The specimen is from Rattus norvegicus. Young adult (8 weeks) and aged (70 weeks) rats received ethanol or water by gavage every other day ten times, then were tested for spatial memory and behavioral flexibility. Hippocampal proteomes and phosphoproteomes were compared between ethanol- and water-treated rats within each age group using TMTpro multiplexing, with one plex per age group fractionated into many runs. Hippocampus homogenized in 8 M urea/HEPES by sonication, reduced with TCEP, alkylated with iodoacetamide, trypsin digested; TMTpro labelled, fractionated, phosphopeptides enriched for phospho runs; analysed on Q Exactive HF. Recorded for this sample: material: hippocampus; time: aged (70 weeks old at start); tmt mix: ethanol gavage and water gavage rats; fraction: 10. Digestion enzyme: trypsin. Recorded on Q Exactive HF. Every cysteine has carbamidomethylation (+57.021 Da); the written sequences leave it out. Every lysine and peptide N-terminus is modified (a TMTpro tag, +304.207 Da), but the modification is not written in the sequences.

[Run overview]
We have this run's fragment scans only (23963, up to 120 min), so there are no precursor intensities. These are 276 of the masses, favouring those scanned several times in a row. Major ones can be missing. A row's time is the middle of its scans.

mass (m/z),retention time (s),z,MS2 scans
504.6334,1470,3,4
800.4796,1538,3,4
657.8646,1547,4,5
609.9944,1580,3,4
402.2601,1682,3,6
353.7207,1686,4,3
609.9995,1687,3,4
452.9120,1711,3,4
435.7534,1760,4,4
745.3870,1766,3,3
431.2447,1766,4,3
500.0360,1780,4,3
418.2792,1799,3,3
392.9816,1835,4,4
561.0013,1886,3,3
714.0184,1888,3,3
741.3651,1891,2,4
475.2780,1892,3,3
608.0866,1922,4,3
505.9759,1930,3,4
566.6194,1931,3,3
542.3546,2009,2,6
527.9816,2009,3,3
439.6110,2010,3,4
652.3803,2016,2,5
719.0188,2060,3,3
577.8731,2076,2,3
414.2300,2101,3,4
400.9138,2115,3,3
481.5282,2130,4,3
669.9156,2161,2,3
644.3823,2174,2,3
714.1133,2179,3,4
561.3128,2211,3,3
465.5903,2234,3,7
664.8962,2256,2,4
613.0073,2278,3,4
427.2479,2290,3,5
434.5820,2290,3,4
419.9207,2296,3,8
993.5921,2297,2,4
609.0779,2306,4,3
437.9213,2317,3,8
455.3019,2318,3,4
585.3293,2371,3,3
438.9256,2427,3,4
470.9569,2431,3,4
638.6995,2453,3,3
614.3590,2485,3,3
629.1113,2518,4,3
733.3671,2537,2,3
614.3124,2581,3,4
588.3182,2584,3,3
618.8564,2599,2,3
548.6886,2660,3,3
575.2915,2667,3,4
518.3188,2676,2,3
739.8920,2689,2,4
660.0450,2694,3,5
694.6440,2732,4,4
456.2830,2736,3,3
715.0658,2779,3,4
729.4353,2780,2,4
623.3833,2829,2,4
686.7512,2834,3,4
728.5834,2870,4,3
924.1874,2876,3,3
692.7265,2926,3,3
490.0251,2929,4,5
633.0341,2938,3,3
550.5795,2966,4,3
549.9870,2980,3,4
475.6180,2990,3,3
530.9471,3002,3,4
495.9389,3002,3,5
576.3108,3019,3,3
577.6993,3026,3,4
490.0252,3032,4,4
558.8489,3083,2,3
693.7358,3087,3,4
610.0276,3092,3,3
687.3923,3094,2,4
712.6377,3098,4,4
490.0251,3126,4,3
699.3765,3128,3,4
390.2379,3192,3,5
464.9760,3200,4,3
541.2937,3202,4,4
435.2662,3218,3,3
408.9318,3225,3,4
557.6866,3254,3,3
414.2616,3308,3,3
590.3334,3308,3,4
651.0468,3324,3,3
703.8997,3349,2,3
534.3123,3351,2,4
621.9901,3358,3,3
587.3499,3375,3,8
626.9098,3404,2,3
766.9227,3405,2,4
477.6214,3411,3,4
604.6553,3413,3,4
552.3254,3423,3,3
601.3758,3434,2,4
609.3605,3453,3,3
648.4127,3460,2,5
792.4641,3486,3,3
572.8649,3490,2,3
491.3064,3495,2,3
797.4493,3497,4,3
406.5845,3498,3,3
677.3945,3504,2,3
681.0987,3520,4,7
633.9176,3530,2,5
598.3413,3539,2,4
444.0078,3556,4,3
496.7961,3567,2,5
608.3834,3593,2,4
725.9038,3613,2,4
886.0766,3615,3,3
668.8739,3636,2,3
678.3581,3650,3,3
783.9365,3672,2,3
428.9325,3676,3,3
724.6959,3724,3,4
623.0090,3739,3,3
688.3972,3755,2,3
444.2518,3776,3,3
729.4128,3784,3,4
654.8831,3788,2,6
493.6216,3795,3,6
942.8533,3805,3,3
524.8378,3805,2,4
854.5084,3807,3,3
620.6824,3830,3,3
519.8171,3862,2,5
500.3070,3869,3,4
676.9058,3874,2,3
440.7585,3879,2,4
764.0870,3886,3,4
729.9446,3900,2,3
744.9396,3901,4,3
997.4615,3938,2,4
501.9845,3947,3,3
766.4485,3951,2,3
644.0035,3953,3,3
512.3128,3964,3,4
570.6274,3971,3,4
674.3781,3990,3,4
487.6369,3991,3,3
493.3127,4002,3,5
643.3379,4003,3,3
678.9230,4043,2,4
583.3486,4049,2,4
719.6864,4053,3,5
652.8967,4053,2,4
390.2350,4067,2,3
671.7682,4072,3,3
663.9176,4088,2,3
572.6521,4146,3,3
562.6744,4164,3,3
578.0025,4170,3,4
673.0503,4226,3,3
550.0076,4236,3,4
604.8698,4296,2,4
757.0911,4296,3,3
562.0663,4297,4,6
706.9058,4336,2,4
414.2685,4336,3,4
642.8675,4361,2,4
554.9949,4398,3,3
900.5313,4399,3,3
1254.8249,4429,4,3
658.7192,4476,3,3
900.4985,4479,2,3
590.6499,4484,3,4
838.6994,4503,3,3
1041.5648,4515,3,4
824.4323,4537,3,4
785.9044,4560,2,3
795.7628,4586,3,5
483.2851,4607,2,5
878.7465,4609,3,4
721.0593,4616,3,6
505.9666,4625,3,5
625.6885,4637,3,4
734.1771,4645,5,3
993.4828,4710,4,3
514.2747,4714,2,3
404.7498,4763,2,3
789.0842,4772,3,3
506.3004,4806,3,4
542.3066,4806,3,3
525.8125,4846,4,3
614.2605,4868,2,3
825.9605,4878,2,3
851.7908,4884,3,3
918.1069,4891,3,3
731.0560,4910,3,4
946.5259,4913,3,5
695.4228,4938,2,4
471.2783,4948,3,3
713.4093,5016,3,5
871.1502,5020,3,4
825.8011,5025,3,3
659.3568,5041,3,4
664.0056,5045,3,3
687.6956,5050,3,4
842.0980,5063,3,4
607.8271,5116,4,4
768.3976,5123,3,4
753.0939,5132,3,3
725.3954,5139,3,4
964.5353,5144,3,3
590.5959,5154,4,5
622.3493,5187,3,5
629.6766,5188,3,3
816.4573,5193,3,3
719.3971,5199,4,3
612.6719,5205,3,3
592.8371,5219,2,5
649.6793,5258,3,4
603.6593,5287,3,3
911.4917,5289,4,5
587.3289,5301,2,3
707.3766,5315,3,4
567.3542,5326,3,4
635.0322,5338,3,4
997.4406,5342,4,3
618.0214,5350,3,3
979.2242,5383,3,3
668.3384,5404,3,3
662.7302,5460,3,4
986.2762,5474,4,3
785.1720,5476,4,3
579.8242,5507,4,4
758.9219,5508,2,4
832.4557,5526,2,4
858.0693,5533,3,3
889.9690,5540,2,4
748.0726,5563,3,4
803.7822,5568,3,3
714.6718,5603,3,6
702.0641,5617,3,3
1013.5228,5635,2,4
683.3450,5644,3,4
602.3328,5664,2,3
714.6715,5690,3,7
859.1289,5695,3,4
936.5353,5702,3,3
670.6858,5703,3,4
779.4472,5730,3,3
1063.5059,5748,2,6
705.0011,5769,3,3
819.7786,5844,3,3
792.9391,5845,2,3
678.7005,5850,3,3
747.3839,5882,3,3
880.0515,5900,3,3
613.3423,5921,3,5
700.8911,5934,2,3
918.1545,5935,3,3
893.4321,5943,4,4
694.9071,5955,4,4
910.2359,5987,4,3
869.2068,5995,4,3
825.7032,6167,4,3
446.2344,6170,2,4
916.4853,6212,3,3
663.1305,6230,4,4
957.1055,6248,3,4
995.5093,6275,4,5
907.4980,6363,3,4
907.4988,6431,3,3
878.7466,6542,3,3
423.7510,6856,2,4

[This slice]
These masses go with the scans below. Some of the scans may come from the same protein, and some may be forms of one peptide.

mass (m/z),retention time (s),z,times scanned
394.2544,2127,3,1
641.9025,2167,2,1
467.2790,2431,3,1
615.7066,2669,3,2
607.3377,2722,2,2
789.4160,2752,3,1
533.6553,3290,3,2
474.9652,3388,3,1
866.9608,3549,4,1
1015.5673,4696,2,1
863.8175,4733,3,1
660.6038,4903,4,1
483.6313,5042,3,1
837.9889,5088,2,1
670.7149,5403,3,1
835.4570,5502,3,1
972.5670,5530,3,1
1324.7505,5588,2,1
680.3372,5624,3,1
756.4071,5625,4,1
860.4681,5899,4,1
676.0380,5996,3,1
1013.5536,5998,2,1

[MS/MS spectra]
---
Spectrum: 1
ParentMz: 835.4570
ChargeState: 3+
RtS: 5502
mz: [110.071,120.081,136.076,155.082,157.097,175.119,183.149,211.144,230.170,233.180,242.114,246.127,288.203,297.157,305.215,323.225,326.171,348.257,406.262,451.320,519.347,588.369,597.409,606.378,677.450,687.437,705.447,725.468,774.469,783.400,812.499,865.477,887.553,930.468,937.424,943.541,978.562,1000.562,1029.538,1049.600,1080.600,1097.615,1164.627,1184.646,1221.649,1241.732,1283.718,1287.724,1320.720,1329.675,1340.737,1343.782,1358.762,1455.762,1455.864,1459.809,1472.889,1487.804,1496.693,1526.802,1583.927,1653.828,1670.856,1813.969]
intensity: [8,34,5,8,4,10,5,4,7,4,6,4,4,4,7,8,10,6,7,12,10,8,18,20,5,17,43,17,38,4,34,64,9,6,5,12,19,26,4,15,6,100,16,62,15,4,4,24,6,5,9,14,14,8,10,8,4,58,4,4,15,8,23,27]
Candidate sequences:
1. TLSVCIADGVSPGMSGAPLVLR: 99%
Annotation:
| m/z | ion |
|---|---|
| 155.082 | int(PG) |
| 157.097 | int(GV) |
| 175.119 | y1 |
| 183.149 | int(PL-28) |
| 211.144 | int(PL) |
| 242.114 | int(SPG) |
| 288.203 | y2 |
| 305.215 | tag ion |
| 406.262 | b1 |
| 519.347 | b2 |
| 588.369 | b3-18 |
| 597.409 | y5 |
| 606.378 | b3 |
| 677.450 | a4 |
| 687.437 | b4-18 |
| 705.447 | b4 |
| 725.468 | y7 |
| 812.499 | y8 |
| 865.477 | b5 |
| 943.541 | y9 |
| 978.562 | b6 |
| 1000.562 | y10 |
| 1049.600 | b7 |
| 1097.615 | y11 |
| 1164.627 | b8 |
| 1184.646 | y12 |
| 1221.649 | b9 |
| 1283.718 | y13 |
| 1320.720 | b10 |
| 1340.737 | y14 |
| 1455.762 | y15 |
| 1526.802 | y16 |

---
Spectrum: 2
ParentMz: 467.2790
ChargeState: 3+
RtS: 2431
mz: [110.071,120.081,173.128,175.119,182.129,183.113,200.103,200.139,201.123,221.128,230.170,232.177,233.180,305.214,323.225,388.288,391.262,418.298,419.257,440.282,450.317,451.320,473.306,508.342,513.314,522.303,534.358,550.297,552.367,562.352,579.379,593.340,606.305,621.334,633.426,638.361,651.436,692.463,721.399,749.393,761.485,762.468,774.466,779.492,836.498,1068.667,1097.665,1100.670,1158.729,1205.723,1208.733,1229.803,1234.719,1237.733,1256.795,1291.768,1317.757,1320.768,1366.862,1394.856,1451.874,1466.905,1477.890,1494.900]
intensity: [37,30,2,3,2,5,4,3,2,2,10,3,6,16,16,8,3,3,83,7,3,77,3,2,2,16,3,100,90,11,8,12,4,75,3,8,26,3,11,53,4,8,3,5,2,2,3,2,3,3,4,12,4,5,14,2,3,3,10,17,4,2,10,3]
Candidate sequences:
1. NMAQVTK: 99%
Annotation:
| m/z | ion |
|---|---|
| 173.128 | int(VT-28) |
| 183.113 | int(VT-18) |
| 200.103 | int(AQ) |
| 201.123 | int(VT) |
| 305.214 | tag ion |
| 391.262 | a1 |
| 419.257 | b1 |
| 451.320 | y1 |
| 522.303 | a2 |
| 534.358 | y2-18 |
| 550.297 | b2 |
| 552.367 | y2 |
| 593.340 | a3 |
| 621.334 | b3 |
| 633.426 | y3-18 |
| 651.436 | y3 |
| 721.399 | a4 |
| 749.393 | b4 |
| 761.485 | y4-18 |
| 762.468 | y4-17 |
| 779.492 | y4 |

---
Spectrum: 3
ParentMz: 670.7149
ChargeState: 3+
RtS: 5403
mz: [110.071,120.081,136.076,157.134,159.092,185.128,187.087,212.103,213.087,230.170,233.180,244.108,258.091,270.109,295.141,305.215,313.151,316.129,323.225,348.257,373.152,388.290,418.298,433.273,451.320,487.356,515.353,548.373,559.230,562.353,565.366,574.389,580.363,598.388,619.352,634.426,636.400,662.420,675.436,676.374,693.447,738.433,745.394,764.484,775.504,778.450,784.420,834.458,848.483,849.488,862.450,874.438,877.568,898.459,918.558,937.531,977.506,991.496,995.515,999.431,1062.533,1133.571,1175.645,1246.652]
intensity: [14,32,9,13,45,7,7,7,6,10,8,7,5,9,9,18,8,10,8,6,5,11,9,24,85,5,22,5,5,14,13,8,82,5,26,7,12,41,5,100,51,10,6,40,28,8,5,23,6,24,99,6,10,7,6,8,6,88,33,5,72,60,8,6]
Candidate sequences:
1. QWGWEAALAIEK: 99%
Annotation:
| m/z | ion |
|---|---|
| 157.134 | int(AL-28) |
| 159.092 | immonium W |
| 185.128 | int(AL) |
| 244.108 | int(WG) |
| 305.215 | tag ion |
| 316.129 | int(WE) |
| 373.152 | int(GWE) |
| 433.273 | b1 |
| 451.320 | y1 |
| 559.230 | int(WGWE) |
| 562.353 | y2-18 |
| 580.363 | y2 |
| 619.352 | b2 |
| 675.436 | y3-18 |
| 676.374 | b3 |
| 693.447 | y3 |
| 764.484 | y4 |
| 834.458 | a4 |
| 862.450 | b4 |
| 877.568 | y5 |
| 991.496 | b5 |
| 1062.533 | b6 |
| 1133.571 | b7 |
| 1246.652 | b8 |

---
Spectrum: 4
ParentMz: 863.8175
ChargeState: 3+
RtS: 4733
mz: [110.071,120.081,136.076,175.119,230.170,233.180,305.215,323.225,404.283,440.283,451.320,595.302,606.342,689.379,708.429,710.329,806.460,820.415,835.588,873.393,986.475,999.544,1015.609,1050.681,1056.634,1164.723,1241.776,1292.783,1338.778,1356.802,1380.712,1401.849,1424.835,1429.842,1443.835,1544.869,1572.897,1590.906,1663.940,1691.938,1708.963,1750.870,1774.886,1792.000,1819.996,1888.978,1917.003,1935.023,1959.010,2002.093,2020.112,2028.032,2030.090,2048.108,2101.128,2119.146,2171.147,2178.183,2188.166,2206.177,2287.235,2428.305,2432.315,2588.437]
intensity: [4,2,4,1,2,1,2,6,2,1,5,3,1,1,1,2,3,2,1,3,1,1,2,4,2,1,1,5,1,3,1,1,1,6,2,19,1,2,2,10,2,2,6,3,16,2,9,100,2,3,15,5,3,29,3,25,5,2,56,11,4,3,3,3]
Candidate sequences:
1. YKDIIDSFYQEQK: 90%
Annotation:
| m/z | ion |
|---|---|
| 120.081 | immonium F |
| 136.076 | immonium Y |
| 305.215 | tag ion |
| 440.283 | a1 |
| 451.320 | y1 |
| 708.429 | y3 |
| 999.544 | y5 |
| 1015.609 | b3 |
| 1241.776 | b5 |
| 1356.802 | b6 |
| 1443.835 | b7 |
| 1572.897 | b8-18 |
| 1590.906 | b8 |

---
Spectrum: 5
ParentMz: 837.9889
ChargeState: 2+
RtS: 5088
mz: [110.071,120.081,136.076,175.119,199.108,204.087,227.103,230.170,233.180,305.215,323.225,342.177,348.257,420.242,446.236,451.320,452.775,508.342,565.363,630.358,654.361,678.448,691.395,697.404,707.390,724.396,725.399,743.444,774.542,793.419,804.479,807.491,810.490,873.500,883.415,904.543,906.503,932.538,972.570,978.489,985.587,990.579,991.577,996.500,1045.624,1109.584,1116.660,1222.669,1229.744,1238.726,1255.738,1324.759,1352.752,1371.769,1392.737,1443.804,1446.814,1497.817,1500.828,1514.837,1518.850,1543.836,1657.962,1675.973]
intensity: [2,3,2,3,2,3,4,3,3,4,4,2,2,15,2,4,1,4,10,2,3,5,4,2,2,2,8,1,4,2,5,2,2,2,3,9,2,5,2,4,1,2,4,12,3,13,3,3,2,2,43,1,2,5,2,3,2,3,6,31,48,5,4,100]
Candidate sequences:
1. N(+0.98)GTILQLAISPSR: 99%
Annotation:
| m/z | ion |
|---|---|
| 175.119 | y1 |
| 305.215 | tag ion |
| 342.177 | y3-17 |
| 420.242 | b1 |
| 446.236 | y4 |
| 630.358 | y6 |
| 691.395 | b4 |
| 743.444 | y7 |
| 804.479 | b5 |
| 904.543 | a6 |
| 932.538 | b6 |
| 1045.624 | b7 |
| 1116.660 | b8 |
| 1229.744 | b9 |
| 1255.738 | y12 |

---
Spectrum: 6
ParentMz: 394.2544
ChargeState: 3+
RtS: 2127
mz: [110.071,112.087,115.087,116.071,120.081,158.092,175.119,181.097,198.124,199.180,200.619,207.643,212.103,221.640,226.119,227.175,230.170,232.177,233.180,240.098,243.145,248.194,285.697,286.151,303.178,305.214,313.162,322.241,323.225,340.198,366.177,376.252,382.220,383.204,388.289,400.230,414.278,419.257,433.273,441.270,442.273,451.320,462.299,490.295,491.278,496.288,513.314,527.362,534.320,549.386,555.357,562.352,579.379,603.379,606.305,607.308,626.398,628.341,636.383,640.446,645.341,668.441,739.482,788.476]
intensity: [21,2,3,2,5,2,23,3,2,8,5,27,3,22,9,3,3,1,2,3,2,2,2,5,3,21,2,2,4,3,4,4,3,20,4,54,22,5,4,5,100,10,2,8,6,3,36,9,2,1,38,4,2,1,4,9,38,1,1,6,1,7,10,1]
Candidate sequences:
1. HIIIPQR: 99%
Annotation:
| m/z | ion |
|---|---|
| 110.071 | immonium H |
| 112.087 | immonium R-17 |
| 158.092 | y1-17 |
| 175.119 | y1 |
| 198.124 | int(PQ-28) |
| 199.180 | int(II-28) |
| 200.619 | y3^2+ |
| 221.640 | b1^2+ |
| 226.119 | int(PQ) |
| 227.175 | int(II) |
| 286.151 | y2-17 |
| 303.178 | y2 |
| 305.214 | tag ion |
| 382.220 | y3-18 |
| 383.204 | y3-17 |
| 400.230 | y3 |
| 414.278 | a1 |
| 442.273 | b1 |
| 496.288 | y4-17 |
| 513.314 | y4 |
| 527.362 | a2 |
| 555.357 | b2 |
| 626.398 | y5 |
| 640.446 | a3 |
| 668.441 | b3 |
| 739.482 | y6 |

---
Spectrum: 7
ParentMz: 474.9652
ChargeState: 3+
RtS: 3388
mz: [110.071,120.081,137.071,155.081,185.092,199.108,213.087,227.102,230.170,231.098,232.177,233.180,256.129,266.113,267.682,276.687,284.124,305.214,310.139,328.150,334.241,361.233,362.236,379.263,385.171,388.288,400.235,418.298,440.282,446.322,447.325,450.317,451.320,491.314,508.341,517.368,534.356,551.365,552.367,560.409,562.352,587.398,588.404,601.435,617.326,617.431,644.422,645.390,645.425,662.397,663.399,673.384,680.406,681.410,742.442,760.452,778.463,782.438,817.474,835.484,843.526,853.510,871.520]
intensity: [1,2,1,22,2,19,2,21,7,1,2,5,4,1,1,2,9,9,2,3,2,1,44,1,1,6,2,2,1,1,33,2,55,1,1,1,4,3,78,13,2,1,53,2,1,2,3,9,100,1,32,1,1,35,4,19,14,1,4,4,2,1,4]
Candidate sequences:
1. GLLGPETK: 99%
Annotation:
| m/z | ion |
|---|---|
| 155.081 | int(GP) |
| 199.108 | int(PE-28) |
| 213.087 | int(ET-18) |
| 227.102 | int(PE) |
| 231.098 | int(ET) |
| 266.113 | int(GPE-18) |
| 267.682 | y2-18^2+ |
| 276.687 | y2^2+ |
| 284.124 | int(GPE) |
| 305.214 | tag ion |
| 310.139 | int(PET-18) |
| 328.150 | int(PET) |
| 334.241 | a1 |
| 362.236 | b1 |
| 385.171 | int(GPET) |
| 447.325 | a2 |
| 451.320 | y1 |
| 534.356 | y2-18 |
| 552.367 | y2 |
| 560.409 | a3 |
| 588.404 | b3 |
| 617.431 | a4 |
| 645.425 | b4 |
| 663.399 | y3-18 |
| 681.410 | y3 |
| 760.452 | y4-18 |
| 778.463 | y4 |
| 817.474 | y5-18 |
| 835.484 | y5 |
| 843.526 | a6 |
| 853.510 | b6-18 |
| 871.520 | b6 |

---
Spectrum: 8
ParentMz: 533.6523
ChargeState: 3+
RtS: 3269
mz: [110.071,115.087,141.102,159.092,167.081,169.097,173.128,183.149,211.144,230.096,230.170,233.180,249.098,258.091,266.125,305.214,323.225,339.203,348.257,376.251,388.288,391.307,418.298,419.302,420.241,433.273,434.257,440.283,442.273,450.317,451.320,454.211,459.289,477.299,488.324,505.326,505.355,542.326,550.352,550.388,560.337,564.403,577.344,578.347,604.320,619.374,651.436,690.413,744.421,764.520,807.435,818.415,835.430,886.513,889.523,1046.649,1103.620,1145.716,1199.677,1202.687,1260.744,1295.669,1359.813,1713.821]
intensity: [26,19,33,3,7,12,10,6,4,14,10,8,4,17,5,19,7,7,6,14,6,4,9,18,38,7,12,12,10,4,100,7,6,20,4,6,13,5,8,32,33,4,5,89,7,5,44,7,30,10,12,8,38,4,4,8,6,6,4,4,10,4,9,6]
Candidate sequences:
1. ATTPCITVK: 99%
Annotation:
| m/z | ion |
|---|---|
| 230.096 | int(PC-28) |
| 258.091 | int(PC) |
| 305.214 | tag ion |
| 348.257 | a1 |
| 376.251 | b1 |
| 451.320 | y1 |
| 459.289 | b2-18 |
| 477.299 | b2 |
| 550.352 | a3 |
| 550.388 | y2 |
| 560.337 | b3-18 |
| 578.347 | b3 |
| 651.436 | y3 |
| 764.520 | y4 |
| 807.435 | a5 |
| 835.430 | b5 |

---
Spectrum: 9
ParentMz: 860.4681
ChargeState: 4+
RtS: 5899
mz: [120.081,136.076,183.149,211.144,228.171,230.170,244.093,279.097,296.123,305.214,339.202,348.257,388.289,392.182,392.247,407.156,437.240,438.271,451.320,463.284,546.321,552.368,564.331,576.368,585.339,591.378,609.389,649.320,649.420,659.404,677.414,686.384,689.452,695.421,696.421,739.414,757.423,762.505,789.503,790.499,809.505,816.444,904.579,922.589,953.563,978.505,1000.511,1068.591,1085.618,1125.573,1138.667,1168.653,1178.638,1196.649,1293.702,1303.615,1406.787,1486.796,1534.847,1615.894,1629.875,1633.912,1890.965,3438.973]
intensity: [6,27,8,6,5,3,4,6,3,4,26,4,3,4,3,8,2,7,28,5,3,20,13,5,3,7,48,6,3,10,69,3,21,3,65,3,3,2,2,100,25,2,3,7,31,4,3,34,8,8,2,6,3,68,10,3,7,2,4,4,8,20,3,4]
Candidate sequences:
1. SATLLYDQPLQVFTASSSSSELLSGTK: 99%
Annotation:
| m/z | ion |
|---|---|
| 120.081 | immonium F |
| 136.076 | immonium Y |
| 183.149 | int(PL-28) |
| 211.144 | int(PL) |
| 244.093 | int(DQ) |
| 279.097 | int(YD) |
| 305.214 | tag ion |
| 339.202 | int(QPL) |
| 392.182 | int(LYD) |
| 392.247 | b1 |
| 407.156 | int(YDQ) |
| 438.271 | int(PLQV) |
| 451.320 | y1 |
| 463.284 | b2 |
| 546.321 | b3-18 |
| 552.368 | y2 |
| 564.331 | b3 |
| 585.339 | int(PLQVF) |
| 591.378 | y3-18 |
| 609.389 | y3 |
| 649.420 | a4 |
| 659.404 | b4-18 |
| 677.414 | b4 |
| 686.384 | int(PLQVFT) |
| 696.421 | y4 |
| 762.505 | a5 |
| 790.499 | b5 |
| 809.505 | y5 |
| 904.579 | y6-18 |
| 922.589 | y6 |
| 953.563 | b6 |
| 1068.591 | b7 |
| 1138.667 | y8 |
| 1168.653 | a8 |
| 1178.638 | b8-18 |
| 1196.649 | b8 |
| 1293.702 | b9 |
| 1406.787 | b10 |
| 1486.796 | y12 |
| 1534.847 | b11 |
| 1615.894 | b12-18 |
| 1633.912 | b12 |

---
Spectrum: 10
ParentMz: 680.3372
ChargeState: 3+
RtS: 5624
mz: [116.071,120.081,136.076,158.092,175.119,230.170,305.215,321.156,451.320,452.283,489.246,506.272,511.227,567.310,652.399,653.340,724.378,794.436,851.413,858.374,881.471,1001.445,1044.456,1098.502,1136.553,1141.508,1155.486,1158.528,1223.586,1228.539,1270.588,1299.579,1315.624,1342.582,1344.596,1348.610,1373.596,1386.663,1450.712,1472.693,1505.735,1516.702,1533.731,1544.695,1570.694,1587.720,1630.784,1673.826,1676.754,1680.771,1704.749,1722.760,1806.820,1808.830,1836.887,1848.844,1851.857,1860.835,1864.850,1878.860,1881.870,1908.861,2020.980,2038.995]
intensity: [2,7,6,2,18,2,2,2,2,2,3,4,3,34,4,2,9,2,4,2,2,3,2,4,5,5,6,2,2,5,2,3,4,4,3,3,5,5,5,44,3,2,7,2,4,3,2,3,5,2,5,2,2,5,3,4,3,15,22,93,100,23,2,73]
Candidate sequences:
1. FDLNSPWEAFPAYR, carrying a sodium ion in place of a proton (+21.982 Da) at an undetermined site: 90%
Annotation:
| m/z | ion |
|---|---|
| 120.081 | immonium F |
| 136.076 | immonium Y |
| 158.092 | y1-17 |
| 175.119 | y1 |
| 305.215 | tag ion |
| 321.156 | y2-17 |
| 452.283 | b1 |
| 489.246 | y4-17 |
| 506.272 | y4 |
| 567.310 | b2 |
| 652.399 | a3 |
| 653.340 | y5 |
| 724.378 | y6 |
| 794.436 | b4 |
| 858.374 | y7-17 |
| 881.471 | b5 |
| 1044.456 | y8-17 |
| 1141.508 | y9-17 |
| 1158.528 | y9 |
| 1228.539 | y10-17 |
| 1315.624 | b8 |
| 1342.582 | y11-17 |
| 1386.663 | b9 |
| 1472.693 | y12 |
| 1505.735 | a10 |
| 1516.702 | b10-17 |
| 1533.731 | b10 |
| 1570.694 | y13-17 |
| 1587.720 | y13 |
| 1630.784 | b11 |
| 2038.995 | parent |

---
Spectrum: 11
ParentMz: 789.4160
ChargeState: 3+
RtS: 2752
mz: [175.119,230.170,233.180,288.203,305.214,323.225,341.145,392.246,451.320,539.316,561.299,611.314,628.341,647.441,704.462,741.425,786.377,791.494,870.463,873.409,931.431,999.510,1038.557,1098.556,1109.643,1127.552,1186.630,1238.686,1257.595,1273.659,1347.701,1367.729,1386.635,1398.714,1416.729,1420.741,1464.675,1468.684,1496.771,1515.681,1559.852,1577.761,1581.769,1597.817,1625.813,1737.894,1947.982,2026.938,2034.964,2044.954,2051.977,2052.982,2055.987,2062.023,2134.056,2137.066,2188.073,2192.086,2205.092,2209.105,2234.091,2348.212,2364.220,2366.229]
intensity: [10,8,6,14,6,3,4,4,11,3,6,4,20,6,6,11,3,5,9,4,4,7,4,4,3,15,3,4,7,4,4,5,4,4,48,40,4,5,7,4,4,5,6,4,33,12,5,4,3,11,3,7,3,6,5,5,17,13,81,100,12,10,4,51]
Candidate sequences:
1. NKEEEEEEIPNEIR: 99%
Annotation:
| m/z | ion |
|---|---|
| 175.119 | y1 |
| 288.203 | y2 |
| 305.214 | tag ion |
| 341.145 | int(PNE) |
| 611.314 | y5-17 |
| 628.341 | y5 |
| 741.425 | y6 |
| 870.463 | y7 |
| 999.510 | y8 |
| 1109.643 | b4 |
| 1238.686 | b5 |
| 1257.595 | y10 |
| 1367.729 | b6 |
| 1386.635 | y11 |
| 1496.771 | b7 |
| 1515.681 | y12 |
| 1597.817 | a8 |
| 1625.813 | b8 |
| 1947.982 | y13 |
| 2062.023 | b12-17 |
| 2366.229 | parent |

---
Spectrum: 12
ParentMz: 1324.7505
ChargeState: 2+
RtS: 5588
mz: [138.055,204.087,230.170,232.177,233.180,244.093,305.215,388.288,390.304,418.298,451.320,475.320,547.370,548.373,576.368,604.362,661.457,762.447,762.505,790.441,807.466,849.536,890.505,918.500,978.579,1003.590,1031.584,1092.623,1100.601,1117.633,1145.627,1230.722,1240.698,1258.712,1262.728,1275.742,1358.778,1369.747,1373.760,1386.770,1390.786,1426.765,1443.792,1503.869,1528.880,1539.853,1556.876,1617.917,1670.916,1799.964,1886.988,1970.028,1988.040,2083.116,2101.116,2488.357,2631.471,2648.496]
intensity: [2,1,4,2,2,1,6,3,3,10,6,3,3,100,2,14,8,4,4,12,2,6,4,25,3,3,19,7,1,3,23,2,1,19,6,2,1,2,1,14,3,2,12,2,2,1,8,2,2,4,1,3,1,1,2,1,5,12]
Candidate sequences:
1. LGEWQLNLQGINESTIPK: 99%
Annotation:
| m/z | ion |
|---|---|
| 244.093 | int(NE) |
| 305.215 | tag ion |
| 390.304 | a1 |
| 418.298 | b1 |
| 451.320 | y1 |
| 475.320 | b2 |
| 548.373 | y2 |
| 576.368 | a3 |
| 604.362 | b3 |
| 661.457 | y3 |
| 762.447 | a4 |
| 762.505 | y4 |
| 790.441 | b4 |
| 849.536 | y5 |
| 890.505 | a5 |
| 918.500 | b5 |
| 978.579 | y6 |
| 1003.590 | a6 |
| 1031.584 | b6 |
| 1092.623 | y7 |
| 1117.633 | a7 |
| 1145.627 | b7 |
| 1230.722 | a8 |
| 1240.698 | b8-18 |
| 1258.712 | b8 |
| 1262.728 | y9 |
| 1358.778 | a9 |
| 1369.747 | b9-17 |
| 1373.760 | y10-17 |
| 1386.770 | b9 |
| 1390.786 | y10 |
| 1426.765 | b10-17 |
| 1443.792 | b10 |
| 1503.869 | y11 |
| 1528.880 | a11 |
| 1539.853 | b11-17 |
| 1556.876 | b11 |
| 1617.917 | y12 |
| 1670.916 | b12 |
| 1799.964 | b13 |
| 1886.988 | b14 |
| 1970.028 | b15-18 |
| 1988.040 | b15 |
| 2083.116 | b16-18 |
| 2101.116 | b16 |
| 2648.496 | parent |

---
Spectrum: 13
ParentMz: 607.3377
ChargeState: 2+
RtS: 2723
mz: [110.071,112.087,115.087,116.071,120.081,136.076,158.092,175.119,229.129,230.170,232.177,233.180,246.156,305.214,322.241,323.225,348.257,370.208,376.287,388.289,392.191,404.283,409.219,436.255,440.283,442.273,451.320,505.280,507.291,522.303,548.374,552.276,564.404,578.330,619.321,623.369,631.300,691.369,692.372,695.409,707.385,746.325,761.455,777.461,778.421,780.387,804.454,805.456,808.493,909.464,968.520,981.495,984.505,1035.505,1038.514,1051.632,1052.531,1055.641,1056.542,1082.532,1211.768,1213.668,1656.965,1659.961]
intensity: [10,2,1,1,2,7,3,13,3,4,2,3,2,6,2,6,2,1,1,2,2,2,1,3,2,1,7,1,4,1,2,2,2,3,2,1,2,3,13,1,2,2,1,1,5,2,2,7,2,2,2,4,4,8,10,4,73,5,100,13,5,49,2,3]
Candidate sequences:
1. MAANLYAR: 99%
Annotation:
| m/z | ion |
|---|---|
| 112.087 | immonium R-17 |
| 136.076 | immonium Y |
| 158.092 | y1-17 |
| 175.119 | y1 |
| 229.129 | y2-17 |
| 246.156 | y2 |
| 305.214 | tag ion |
| 392.191 | y3-17 |
| 409.219 | y3 |
| 436.255 | b1 |
| 505.280 | y4-17 |
| 507.291 | b2 |
| 522.303 | y4 |
| 578.330 | b3 |
| 619.321 | y5-17 |
| 692.372 | b4 |
| 707.385 | y6 |
| 777.461 | a5 |
| 778.421 | y7 |
| 805.456 | b5 |
| 968.520 | b6 |
| 1213.668 | parent |

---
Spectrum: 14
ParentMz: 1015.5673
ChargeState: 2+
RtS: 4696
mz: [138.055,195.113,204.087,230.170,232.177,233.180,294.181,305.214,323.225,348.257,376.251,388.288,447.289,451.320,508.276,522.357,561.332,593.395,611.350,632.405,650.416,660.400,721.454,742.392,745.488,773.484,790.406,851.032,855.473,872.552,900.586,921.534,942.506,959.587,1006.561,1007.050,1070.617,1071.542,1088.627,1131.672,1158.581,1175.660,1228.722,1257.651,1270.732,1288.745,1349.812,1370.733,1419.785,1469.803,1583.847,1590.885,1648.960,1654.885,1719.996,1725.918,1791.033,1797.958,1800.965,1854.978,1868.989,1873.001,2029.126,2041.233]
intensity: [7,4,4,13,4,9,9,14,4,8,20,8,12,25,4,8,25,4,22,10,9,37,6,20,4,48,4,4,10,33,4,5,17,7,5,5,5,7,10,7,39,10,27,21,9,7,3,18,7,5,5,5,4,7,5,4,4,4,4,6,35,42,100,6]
Candidate sequences:
1. AANVLVSESLMCK: 99%
Annotation:
| m/z | ion |
|---|---|
| 305.214 | tag ion |
| 348.257 | a1 |
| 376.251 | b1 |
| 447.289 | b2 |
| 451.320 | y1 |
| 561.332 | b3 |
| 611.350 | y2 |
| 632.405 | a4 |
| 660.400 | b4 |
| 742.392 | y3 |
| 745.488 | a5 |
| 773.484 | b5 |
| 855.473 | y4 |
| 872.552 | b6 |
| 942.506 | y5 |
| 959.587 | b7 |
| 1006.561 | parent-18^2+ |
| 1007.050 | parent-17^2+ |
| 1070.617 | b8-18 |
| 1071.542 | y6 |
| 1088.627 | b8 |
| 1158.581 | y7 |
| 1175.660 | b9 |
| 1257.651 | y8 |
| 1270.732 | b10-18 |
| 1288.745 | b10 |
| 1370.733 | y9 |
| 1419.785 | b11 |
| 1469.803 | y10 |
| 1583.847 | y11 |
| 1654.885 | y12 |

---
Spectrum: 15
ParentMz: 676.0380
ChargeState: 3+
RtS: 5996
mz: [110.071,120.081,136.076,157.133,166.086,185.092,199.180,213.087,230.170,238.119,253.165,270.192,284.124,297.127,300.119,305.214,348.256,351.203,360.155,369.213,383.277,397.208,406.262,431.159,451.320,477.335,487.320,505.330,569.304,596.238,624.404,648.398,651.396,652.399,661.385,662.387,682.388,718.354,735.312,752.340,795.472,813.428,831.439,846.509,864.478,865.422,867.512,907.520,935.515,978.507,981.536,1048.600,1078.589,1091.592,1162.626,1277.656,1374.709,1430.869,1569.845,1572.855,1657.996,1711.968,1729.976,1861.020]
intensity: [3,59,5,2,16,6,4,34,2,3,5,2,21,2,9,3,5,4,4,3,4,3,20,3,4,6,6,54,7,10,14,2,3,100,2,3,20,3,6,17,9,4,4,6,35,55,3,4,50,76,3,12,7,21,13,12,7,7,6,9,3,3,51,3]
Candidate sequences:
1. TVFPDAIIIRPSDMF: 99%
Annotation:
| m/z | ion |
|---|---|
| 120.081 | immonium F |
| 166.086 | y1 |
| 185.092 | int(PS) |
| 213.087 | int(PD) |
| 270.192 | int(IR) |
| 284.124 | int(PDA) |
| 297.127 | y2 |
| 300.119 | int(PSD) |
| 305.214 | tag ion |
| 360.155 | int(FPD) |
| 383.277 | int(IIR) |
| 397.208 | int(PDAI) |
| 406.262 | b1 |
| 431.159 | int(PSDM) |
| 477.335 | a2 |
| 487.320 | b2-18 |
| 505.330 | b2 |
| 596.238 | y5 |
| 624.404 | a3 |
| 652.399 | b3 |
| 735.312 | y6-17 |
| 752.340 | y6 |
| 864.478 | b5 |
| 865.422 | y7 |
| 907.520 | a6 |
| 935.515 | b6 |
| 978.507 | y8 |
| 1048.600 | b7 |
| 1091.592 | y9 |
| 1162.626 | y10 |
| 1277.656 | y11 |
| 1374.709 | y12 |
| 1430.869 | b10 |
| 1711.968 | b13-18 |
| 1729.976 | b13 |
| 1861.020 | b14 |

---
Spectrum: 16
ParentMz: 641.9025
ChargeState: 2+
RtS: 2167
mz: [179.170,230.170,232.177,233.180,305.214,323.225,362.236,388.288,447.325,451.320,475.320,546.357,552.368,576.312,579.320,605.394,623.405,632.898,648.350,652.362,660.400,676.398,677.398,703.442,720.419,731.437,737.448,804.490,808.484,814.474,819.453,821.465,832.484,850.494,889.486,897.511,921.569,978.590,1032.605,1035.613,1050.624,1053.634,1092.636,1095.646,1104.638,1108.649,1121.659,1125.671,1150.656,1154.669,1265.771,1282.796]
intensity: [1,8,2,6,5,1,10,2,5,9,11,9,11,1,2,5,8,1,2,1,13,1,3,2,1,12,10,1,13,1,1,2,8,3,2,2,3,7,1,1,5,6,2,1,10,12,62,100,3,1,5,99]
Candidate sequences:
1. GIANATK: 99%
Annotation:
| m/z | ion |
|---|---|
| 305.214 | tag ion |
| 362.236 | b1 |
| 447.325 | a2 |
| 451.320 | y1 |
| 475.320 | b2 |
| 546.357 | b3 |
| 552.368 | y2 |
| 605.394 | y3-18 |
| 623.405 | y3 |
| 632.898 | parent-18^2+ |
| 660.400 | b4 |
| 703.442 | a5 |
| 720.419 | y4-17 |
| 731.437 | b5 |
| 737.448 | y4 |
| 804.490 | a6 |
| 808.484 | y5 |
| 814.474 | b6-18 |
| 832.484 | b6 |
| 921.569 | y6 |
| 1282.796 | parent |

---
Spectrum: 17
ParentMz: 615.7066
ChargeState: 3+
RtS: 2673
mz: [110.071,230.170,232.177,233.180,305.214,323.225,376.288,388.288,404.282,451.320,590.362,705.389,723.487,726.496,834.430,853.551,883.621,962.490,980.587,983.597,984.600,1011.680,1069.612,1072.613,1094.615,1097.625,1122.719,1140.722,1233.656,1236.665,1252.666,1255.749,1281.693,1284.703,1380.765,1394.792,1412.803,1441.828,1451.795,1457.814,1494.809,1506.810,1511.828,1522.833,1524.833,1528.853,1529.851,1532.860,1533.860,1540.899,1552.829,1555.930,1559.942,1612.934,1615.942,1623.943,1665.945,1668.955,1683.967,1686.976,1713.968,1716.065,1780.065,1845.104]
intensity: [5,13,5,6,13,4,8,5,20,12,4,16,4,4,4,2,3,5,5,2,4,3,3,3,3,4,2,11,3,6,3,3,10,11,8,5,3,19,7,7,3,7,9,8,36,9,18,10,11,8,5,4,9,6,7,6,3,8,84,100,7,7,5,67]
Candidate sequences:
1. VWDEQKK: 99%
Annotation:
| m/z | ion |
|---|---|
| 305.214 | tag ion |
| 376.288 | a1 |
| 404.282 | b1 |
| 451.320 | y1 |
| 590.362 | b2 |
| 705.389 | b3 |
| 834.430 | b4 |
| 883.621 | y2 |
| 962.490 | b5 |
| 1011.680 | y3 |
| 1122.719 | y4-18 |
| 1140.722 | y4 |
| 1255.749 | y5 |
| 1394.792 | b6 |
| 1441.828 | y6 |
| 1845.104 | parent |

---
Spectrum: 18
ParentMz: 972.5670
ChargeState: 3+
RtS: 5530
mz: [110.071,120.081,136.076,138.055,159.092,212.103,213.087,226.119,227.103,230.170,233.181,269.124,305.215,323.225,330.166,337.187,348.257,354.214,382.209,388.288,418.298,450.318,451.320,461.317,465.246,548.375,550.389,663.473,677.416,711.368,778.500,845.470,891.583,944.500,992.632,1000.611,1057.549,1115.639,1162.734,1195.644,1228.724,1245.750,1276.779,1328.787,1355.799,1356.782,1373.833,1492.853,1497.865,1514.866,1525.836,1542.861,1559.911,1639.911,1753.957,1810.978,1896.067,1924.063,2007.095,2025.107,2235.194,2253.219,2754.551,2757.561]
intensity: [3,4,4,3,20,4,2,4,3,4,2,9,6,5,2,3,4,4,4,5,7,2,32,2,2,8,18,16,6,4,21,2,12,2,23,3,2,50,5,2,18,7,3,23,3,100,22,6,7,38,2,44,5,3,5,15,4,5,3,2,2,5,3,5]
Candidate sequences:
1. RPLVTEDIQWPNGITLDLVK: 99%
Annotation:
| m/z | ion |
|---|---|
| 159.092 | immonium W |
| 212.103 | int(PN) |
| 269.124 | int(PNG) |
| 305.215 | tag ion |
| 330.166 | int(VTE) |
| 382.209 | int(PNGI) |
| 451.320 | y1 |
| 461.317 | b1 |
| 550.389 | y2 |
| 663.473 | y3 |
| 778.500 | y4 |
| 891.583 | y5 |
| 992.632 | y6 |
| 1000.611 | b6 |
| 1115.639 | b7 |
| 1162.734 | y8 |
| 1228.724 | b8 |
| 1276.779 | y9 |
| 1328.787 | a9 |
| 1356.782 | b9 |
| 1373.833 | y10 |
| 1514.866 | a10 |
| 1525.836 | b10-17 |
| 1542.861 | b10 |
| 1559.911 | y11 |
| 1639.911 | b11 |
| 1753.957 | b12 |
| 1810.978 | b13 |
| 1896.067 | a14 |
| 1924.063 | b14 |
| 2007.095 | b15-18 |
| 2025.107 | b15 |
| 2235.194 | b17-18 |
| 2253.219 | b17 |

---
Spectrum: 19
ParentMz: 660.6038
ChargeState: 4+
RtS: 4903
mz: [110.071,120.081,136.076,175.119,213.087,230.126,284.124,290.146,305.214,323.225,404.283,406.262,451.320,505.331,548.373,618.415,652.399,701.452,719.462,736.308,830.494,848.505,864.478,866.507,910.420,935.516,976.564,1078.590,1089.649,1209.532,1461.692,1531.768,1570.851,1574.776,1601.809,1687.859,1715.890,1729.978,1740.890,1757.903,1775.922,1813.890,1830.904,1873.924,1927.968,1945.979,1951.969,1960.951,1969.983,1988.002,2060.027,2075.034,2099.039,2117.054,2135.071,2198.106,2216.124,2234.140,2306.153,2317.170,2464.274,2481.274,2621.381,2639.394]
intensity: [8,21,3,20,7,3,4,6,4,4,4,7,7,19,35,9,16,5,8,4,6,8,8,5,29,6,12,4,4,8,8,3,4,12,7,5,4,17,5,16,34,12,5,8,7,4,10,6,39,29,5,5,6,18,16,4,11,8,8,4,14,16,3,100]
Compared with scan 15, this peptide measures about 613.29 Da heavier. Shared peaks include that scan's b1, b2, b3, b5, b6 and b13. Moved by the same mass: scan 15's y2 to 910.420 (y7 here), y5 to 1209.532 (y10 here), y10 to 1775.922 (y15 here), y12 to 1988.002 (y17 here).
Candidate sequences:
1. TVFPDAIIIRPSDMFGREDR: 90%
Annotation:
| m/z | ion |
|---|---|
| 120.081 | immonium F |
| 175.119 | y1 |
| 213.087 | int(PD) |
| 284.124 | int(PDA) |
| 290.146 | y2 |
| 305.214 | tag ion |
| 406.262 | b1 |
| 505.331 | b2 |
| 652.399 | b3 |
| 864.478 | b5 |
| 910.420 | y7 |
| 935.516 | b6 |
| 1209.532 | y10 |
| 1461.692 | y12-17 |
| 1574.776 | y13-17 |
| 1687.859 | y14-17 |
| 1729.978 | b13 |
| 1757.903 | y15-18 |
| 1775.922 | y15 |
| 1873.924 | y16-17 |
| 1969.983 | y17-18 |
| 1988.002 | y17 |
| 2117.054 | y18-18 |
| 2135.071 | y18 |
| 2216.124 | y19-18 |
| 2234.140 | y19 |
| 2639.394 | parent |

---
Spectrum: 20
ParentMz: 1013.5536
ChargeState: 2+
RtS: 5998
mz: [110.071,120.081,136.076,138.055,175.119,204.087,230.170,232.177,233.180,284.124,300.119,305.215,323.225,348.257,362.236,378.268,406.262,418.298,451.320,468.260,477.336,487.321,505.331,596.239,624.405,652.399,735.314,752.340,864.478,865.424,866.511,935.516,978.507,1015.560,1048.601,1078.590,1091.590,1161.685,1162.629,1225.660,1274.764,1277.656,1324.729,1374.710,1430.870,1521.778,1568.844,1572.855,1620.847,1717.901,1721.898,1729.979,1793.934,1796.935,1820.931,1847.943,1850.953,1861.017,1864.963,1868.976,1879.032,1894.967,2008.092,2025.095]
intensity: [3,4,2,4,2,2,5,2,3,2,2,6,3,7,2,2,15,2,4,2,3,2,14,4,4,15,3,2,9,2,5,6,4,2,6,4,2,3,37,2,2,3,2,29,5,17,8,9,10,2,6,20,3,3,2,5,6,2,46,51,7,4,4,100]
Same neutral mass as scan 15, at another charge and at about the same time. Recurring here: scan 15's y5, y6, y7, y8, y9, y10, y11 and y12.
Candidate sequences:
1. TVFPDAIIIRPSDMF: 99%
Annotation:
| m/z | ion |
|---|---|
| 120.081 | immonium F |
| 284.124 | int(PDA) |
| 300.119 | int(PSD) |
| 305.215 | tag ion |
| 378.268 | a1 |
| 406.262 | b1 |
| 477.336 | a2 |
| 487.321 | b2-18 |
| 505.331 | b2 |
| 596.239 | y5 |
| 624.405 | a3 |
| 652.399 | b3 |
| 735.314 | y6-17 |
| 752.340 | y6 |
| 864.478 | b5 |
| 865.424 | y7 |
| 935.516 | b6 |
| 978.507 | y8 |
| 1048.601 | b7 |
| 1091.590 | y9 |
| 1161.685 | b8 |
| 1162.629 | y10 |
| 1274.764 | b9 |
| 1277.656 | y11 |
| 1374.710 | y12 |
| 1430.870 | b10 |
| 1521.778 | y13 |
| 1620.847 | y14 |
| 1729.979 | b13 |
| 1861.017 | b14 |

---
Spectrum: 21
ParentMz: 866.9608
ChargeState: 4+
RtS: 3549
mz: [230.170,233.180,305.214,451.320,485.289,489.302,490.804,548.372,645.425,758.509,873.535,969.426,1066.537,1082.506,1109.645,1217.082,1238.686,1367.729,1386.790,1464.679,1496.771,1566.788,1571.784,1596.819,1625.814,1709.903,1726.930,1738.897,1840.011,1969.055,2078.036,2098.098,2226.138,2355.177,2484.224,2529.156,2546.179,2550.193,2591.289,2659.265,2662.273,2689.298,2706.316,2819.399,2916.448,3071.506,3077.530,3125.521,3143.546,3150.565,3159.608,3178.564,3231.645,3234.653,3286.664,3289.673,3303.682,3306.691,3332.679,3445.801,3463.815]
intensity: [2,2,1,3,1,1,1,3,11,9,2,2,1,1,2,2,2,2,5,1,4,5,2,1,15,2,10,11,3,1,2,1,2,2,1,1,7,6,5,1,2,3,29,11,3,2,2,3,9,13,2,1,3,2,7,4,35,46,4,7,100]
Relative to scan 11, the neutral mass is about 1098.59 Da heavier. The peaks in common include that scan's b4, b5, b6, b7 and b8. Shifted by that mass: that scan's y2 to 1386.790 (y9 here), y5 to 1726.930 (y12 here), y6 to 1840.011 (y13 here), y7 to 1969.055 (y14 here), y8 to 2098.098 (y15 here).
Candidate sequences:
1. NKEEEEEEIPNEIREDDLPPK: 99%
Annotation:
| m/z | ion |
|---|---|
| 305.214 | tag ion |
| 451.320 | y1 |
| 490.804 | b3^2+ |
| 548.372 | y2 |
| 645.425 | y3 |
| 758.509 | y4 |
| 873.535 | y5 |
| 1109.645 | b4 |
| 1238.686 | b5 |
| 1367.729 | b6 |
| 1386.790 | y9 |
| 1496.771 | b7 |
| 1625.814 | b8 |
| 1709.903 | y12-17 |
| 1726.930 | y12 |
| 1738.897 | b9 |
| 1840.011 | y13 |
| 1969.055 | y14 |
| 2098.098 | y15 |
| 2689.298 | b17-18 |

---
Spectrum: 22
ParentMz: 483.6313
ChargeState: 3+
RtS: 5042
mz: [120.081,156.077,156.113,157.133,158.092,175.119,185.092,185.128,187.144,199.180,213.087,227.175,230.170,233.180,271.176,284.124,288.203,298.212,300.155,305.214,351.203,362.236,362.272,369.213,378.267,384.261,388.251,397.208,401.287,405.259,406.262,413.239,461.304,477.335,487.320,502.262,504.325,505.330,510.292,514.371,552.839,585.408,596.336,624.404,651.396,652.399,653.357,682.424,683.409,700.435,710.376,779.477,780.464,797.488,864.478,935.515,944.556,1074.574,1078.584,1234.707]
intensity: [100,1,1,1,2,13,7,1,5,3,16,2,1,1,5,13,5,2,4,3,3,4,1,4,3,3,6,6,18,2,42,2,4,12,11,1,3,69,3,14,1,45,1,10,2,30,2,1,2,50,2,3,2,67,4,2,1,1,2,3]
Against scan 15, this peptide measures about 577.22 Da lighter. Shared peaks include scan 15's b1, b2, b3, b5 and b6. Moved by the same mass: scan 15's y6 to 175.119 (y1 here), y7 to 288.203 (y2 here), y8 to 401.287 (y3 here), y9 to 514.371 (y4 here), y10 to 585.408 (y5 here).
Candidate sequences:
1. TVFPDAIIIR: 99%
Annotation:
| m/z | ion |
|---|---|
| 120.081 | immonium F |
| 157.133 | int(AI-28) |
| 158.092 | y1-17 |
| 175.119 | y1 |
| 185.092 | int(PD-28) |
| 185.128 | int(AI) |
| 199.180 | int(II-28) |
| 213.087 | int(PD) |
| 227.175 | int(II) |
| 271.176 | y2-17 |
| 284.124 | int(PDA) |
| 288.203 | y2 |
| 298.212 | int(AII) |
| 300.155 | int(DAI) |
| 305.214 | tag ion |
| 378.267 | a1 |
| 384.261 | y3-17 |
| 397.208 | int(PDAI) |
| 401.287 | y3 |
| 406.262 | b1 |
| 413.239 | int(DAII) |
| 477.335 | a2 |
| 487.320 | b2-18 |
| 505.330 | b2 |
| 510.292 | int(PDAII) |
| 514.371 | y4 |
| 585.408 | y5 |
| 624.404 | a3 |
| 652.399 | b3 |
| 682.424 | y6-18 |
| 683.409 | y6-17 |
| 700.435 | y6 |
| 779.477 | y7-18 |
| 780.464 | y7-17 |
| 797.488 | y7 |
| 864.478 | b5 |
| 935.515 | b6 |
| 944.556 | y8 |

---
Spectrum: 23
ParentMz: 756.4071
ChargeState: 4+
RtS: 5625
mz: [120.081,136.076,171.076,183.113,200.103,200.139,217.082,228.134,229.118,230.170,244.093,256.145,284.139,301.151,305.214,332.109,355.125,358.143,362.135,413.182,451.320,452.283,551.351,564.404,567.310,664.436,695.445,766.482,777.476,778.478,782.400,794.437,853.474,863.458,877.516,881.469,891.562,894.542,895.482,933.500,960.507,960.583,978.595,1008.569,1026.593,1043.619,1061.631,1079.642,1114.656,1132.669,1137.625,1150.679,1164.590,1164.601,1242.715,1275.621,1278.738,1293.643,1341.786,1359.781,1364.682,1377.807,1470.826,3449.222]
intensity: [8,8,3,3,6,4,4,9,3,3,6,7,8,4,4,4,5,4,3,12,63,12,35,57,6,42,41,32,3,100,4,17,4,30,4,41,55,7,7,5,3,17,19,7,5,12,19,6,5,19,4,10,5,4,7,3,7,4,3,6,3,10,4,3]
Candidate sequences:
1. FVLNLSTAQVEYSEDQQAMLK: 99%
Annotation:
| m/z | ion |
|---|---|
| 120.081 | immonium F |
| 136.076 | immonium Y |
| 200.103 | int(AQ) |
| 200.139 | int(LN-28) |
| 217.082 | int(SE) |
| 228.134 | int(LN) |
| 229.118 | int(VE) |
| 244.093 | int(DQ) |
| 301.151 | int(TAQ) |
| 305.214 | tag ion |
| 332.109 | int(SED) |
| 451.320 | y1 |
| 452.283 | b1 |
| 551.351 | b2 |
| 564.404 | y2 |
| 664.436 | b3 |
| 695.445 | y3 |
| 766.482 | y4 |
| 778.478 | b4 |
| 877.516 | y5-17 |
| 891.562 | b5 |
| 894.542 | y5 |
| 960.583 | b6-18 |
| 978.595 | b6 |
| 1061.631 | b7-18 |
| 1079.642 | b7 |
| 1132.669 | b8-18 |
| 1137.625 | y7 |
| 1150.679 | b8 |
| 1278.738 | b9 |
| 1377.807 | b10 |

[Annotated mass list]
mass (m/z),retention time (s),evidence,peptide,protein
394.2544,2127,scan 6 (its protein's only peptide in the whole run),HIIIPQR,Lonp2 (rests on one peptide)
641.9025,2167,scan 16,GIANATK,Ndufa9
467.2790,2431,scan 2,NMAQVTK,Chmp1a
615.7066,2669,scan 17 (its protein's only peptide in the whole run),VWDEQKK,Pyroxd2 (rests on one peptide)
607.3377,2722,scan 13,MAANLYAR,Copb1
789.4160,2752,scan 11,NKEEEEEEIPNEIR,Igsf11
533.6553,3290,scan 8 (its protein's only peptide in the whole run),ATTPCITVK,Hecw2 (rests on one peptide)
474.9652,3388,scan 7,GLLGPETK,Dlgap3
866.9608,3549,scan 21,NKEEEEEEIPNEIREDDLPPK,Igsf11
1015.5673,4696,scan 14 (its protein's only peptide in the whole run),AANVLVSESLMCK,Lyn (rests on one peptide)
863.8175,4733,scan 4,YKDIIDSFYQEQK,Acsbg1
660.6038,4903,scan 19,TVFPDAIIIRPSDMFGREDR,Ndufa9
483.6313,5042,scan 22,TVFPDAIIIR,Ndufa9
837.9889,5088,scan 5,N(+0.98)GTILQLAISPSR,Elmo2
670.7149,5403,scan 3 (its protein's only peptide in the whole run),QWGWEAALAIEK,Man1a2 (rests on one peptide)
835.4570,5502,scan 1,TLSVCIADGVSPGMSGAPLVLR,Aars2
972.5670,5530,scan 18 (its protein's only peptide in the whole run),RPLVTEDIQWPNGITLDLVK,Vldlr (rests on one peptide)
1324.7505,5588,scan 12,LGEWQLNLQGINESTIPK,Mtor
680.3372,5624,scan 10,FDLNSPWEAFPAYR + a sodium ion in place of a proton (+21.982 Da) (site open),Ndufs3
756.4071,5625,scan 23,FVLNLSTAQVEYSEDQQAMLK,Kif1a
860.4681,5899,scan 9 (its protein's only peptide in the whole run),SATLLYDQPLQVFTASSSSSELLSGTK,Erbin (rests on one peptide)
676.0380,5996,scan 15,TVFPDAIIIRPSDMF,Ndufa9
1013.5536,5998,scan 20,TVFPDAIIIRPSDMF,Ndufa9

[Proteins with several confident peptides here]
- Scans 11 and 21: 2 peptides of Immunoglobulin superfamily member 11 (Igsf11, Q5U2P2). These scans cover residues 272-292 of its 428 residues.
- Scans 15, 16, 19, 20 and 22: 4 peptides of NADH dehydrogenase [ubiquinone] 1 alpha subcomplex subunit 9, mitochondrial (Ndufa9, Q5BK63). These scans cover residues 193-212 and 248-254 of its 377 residues.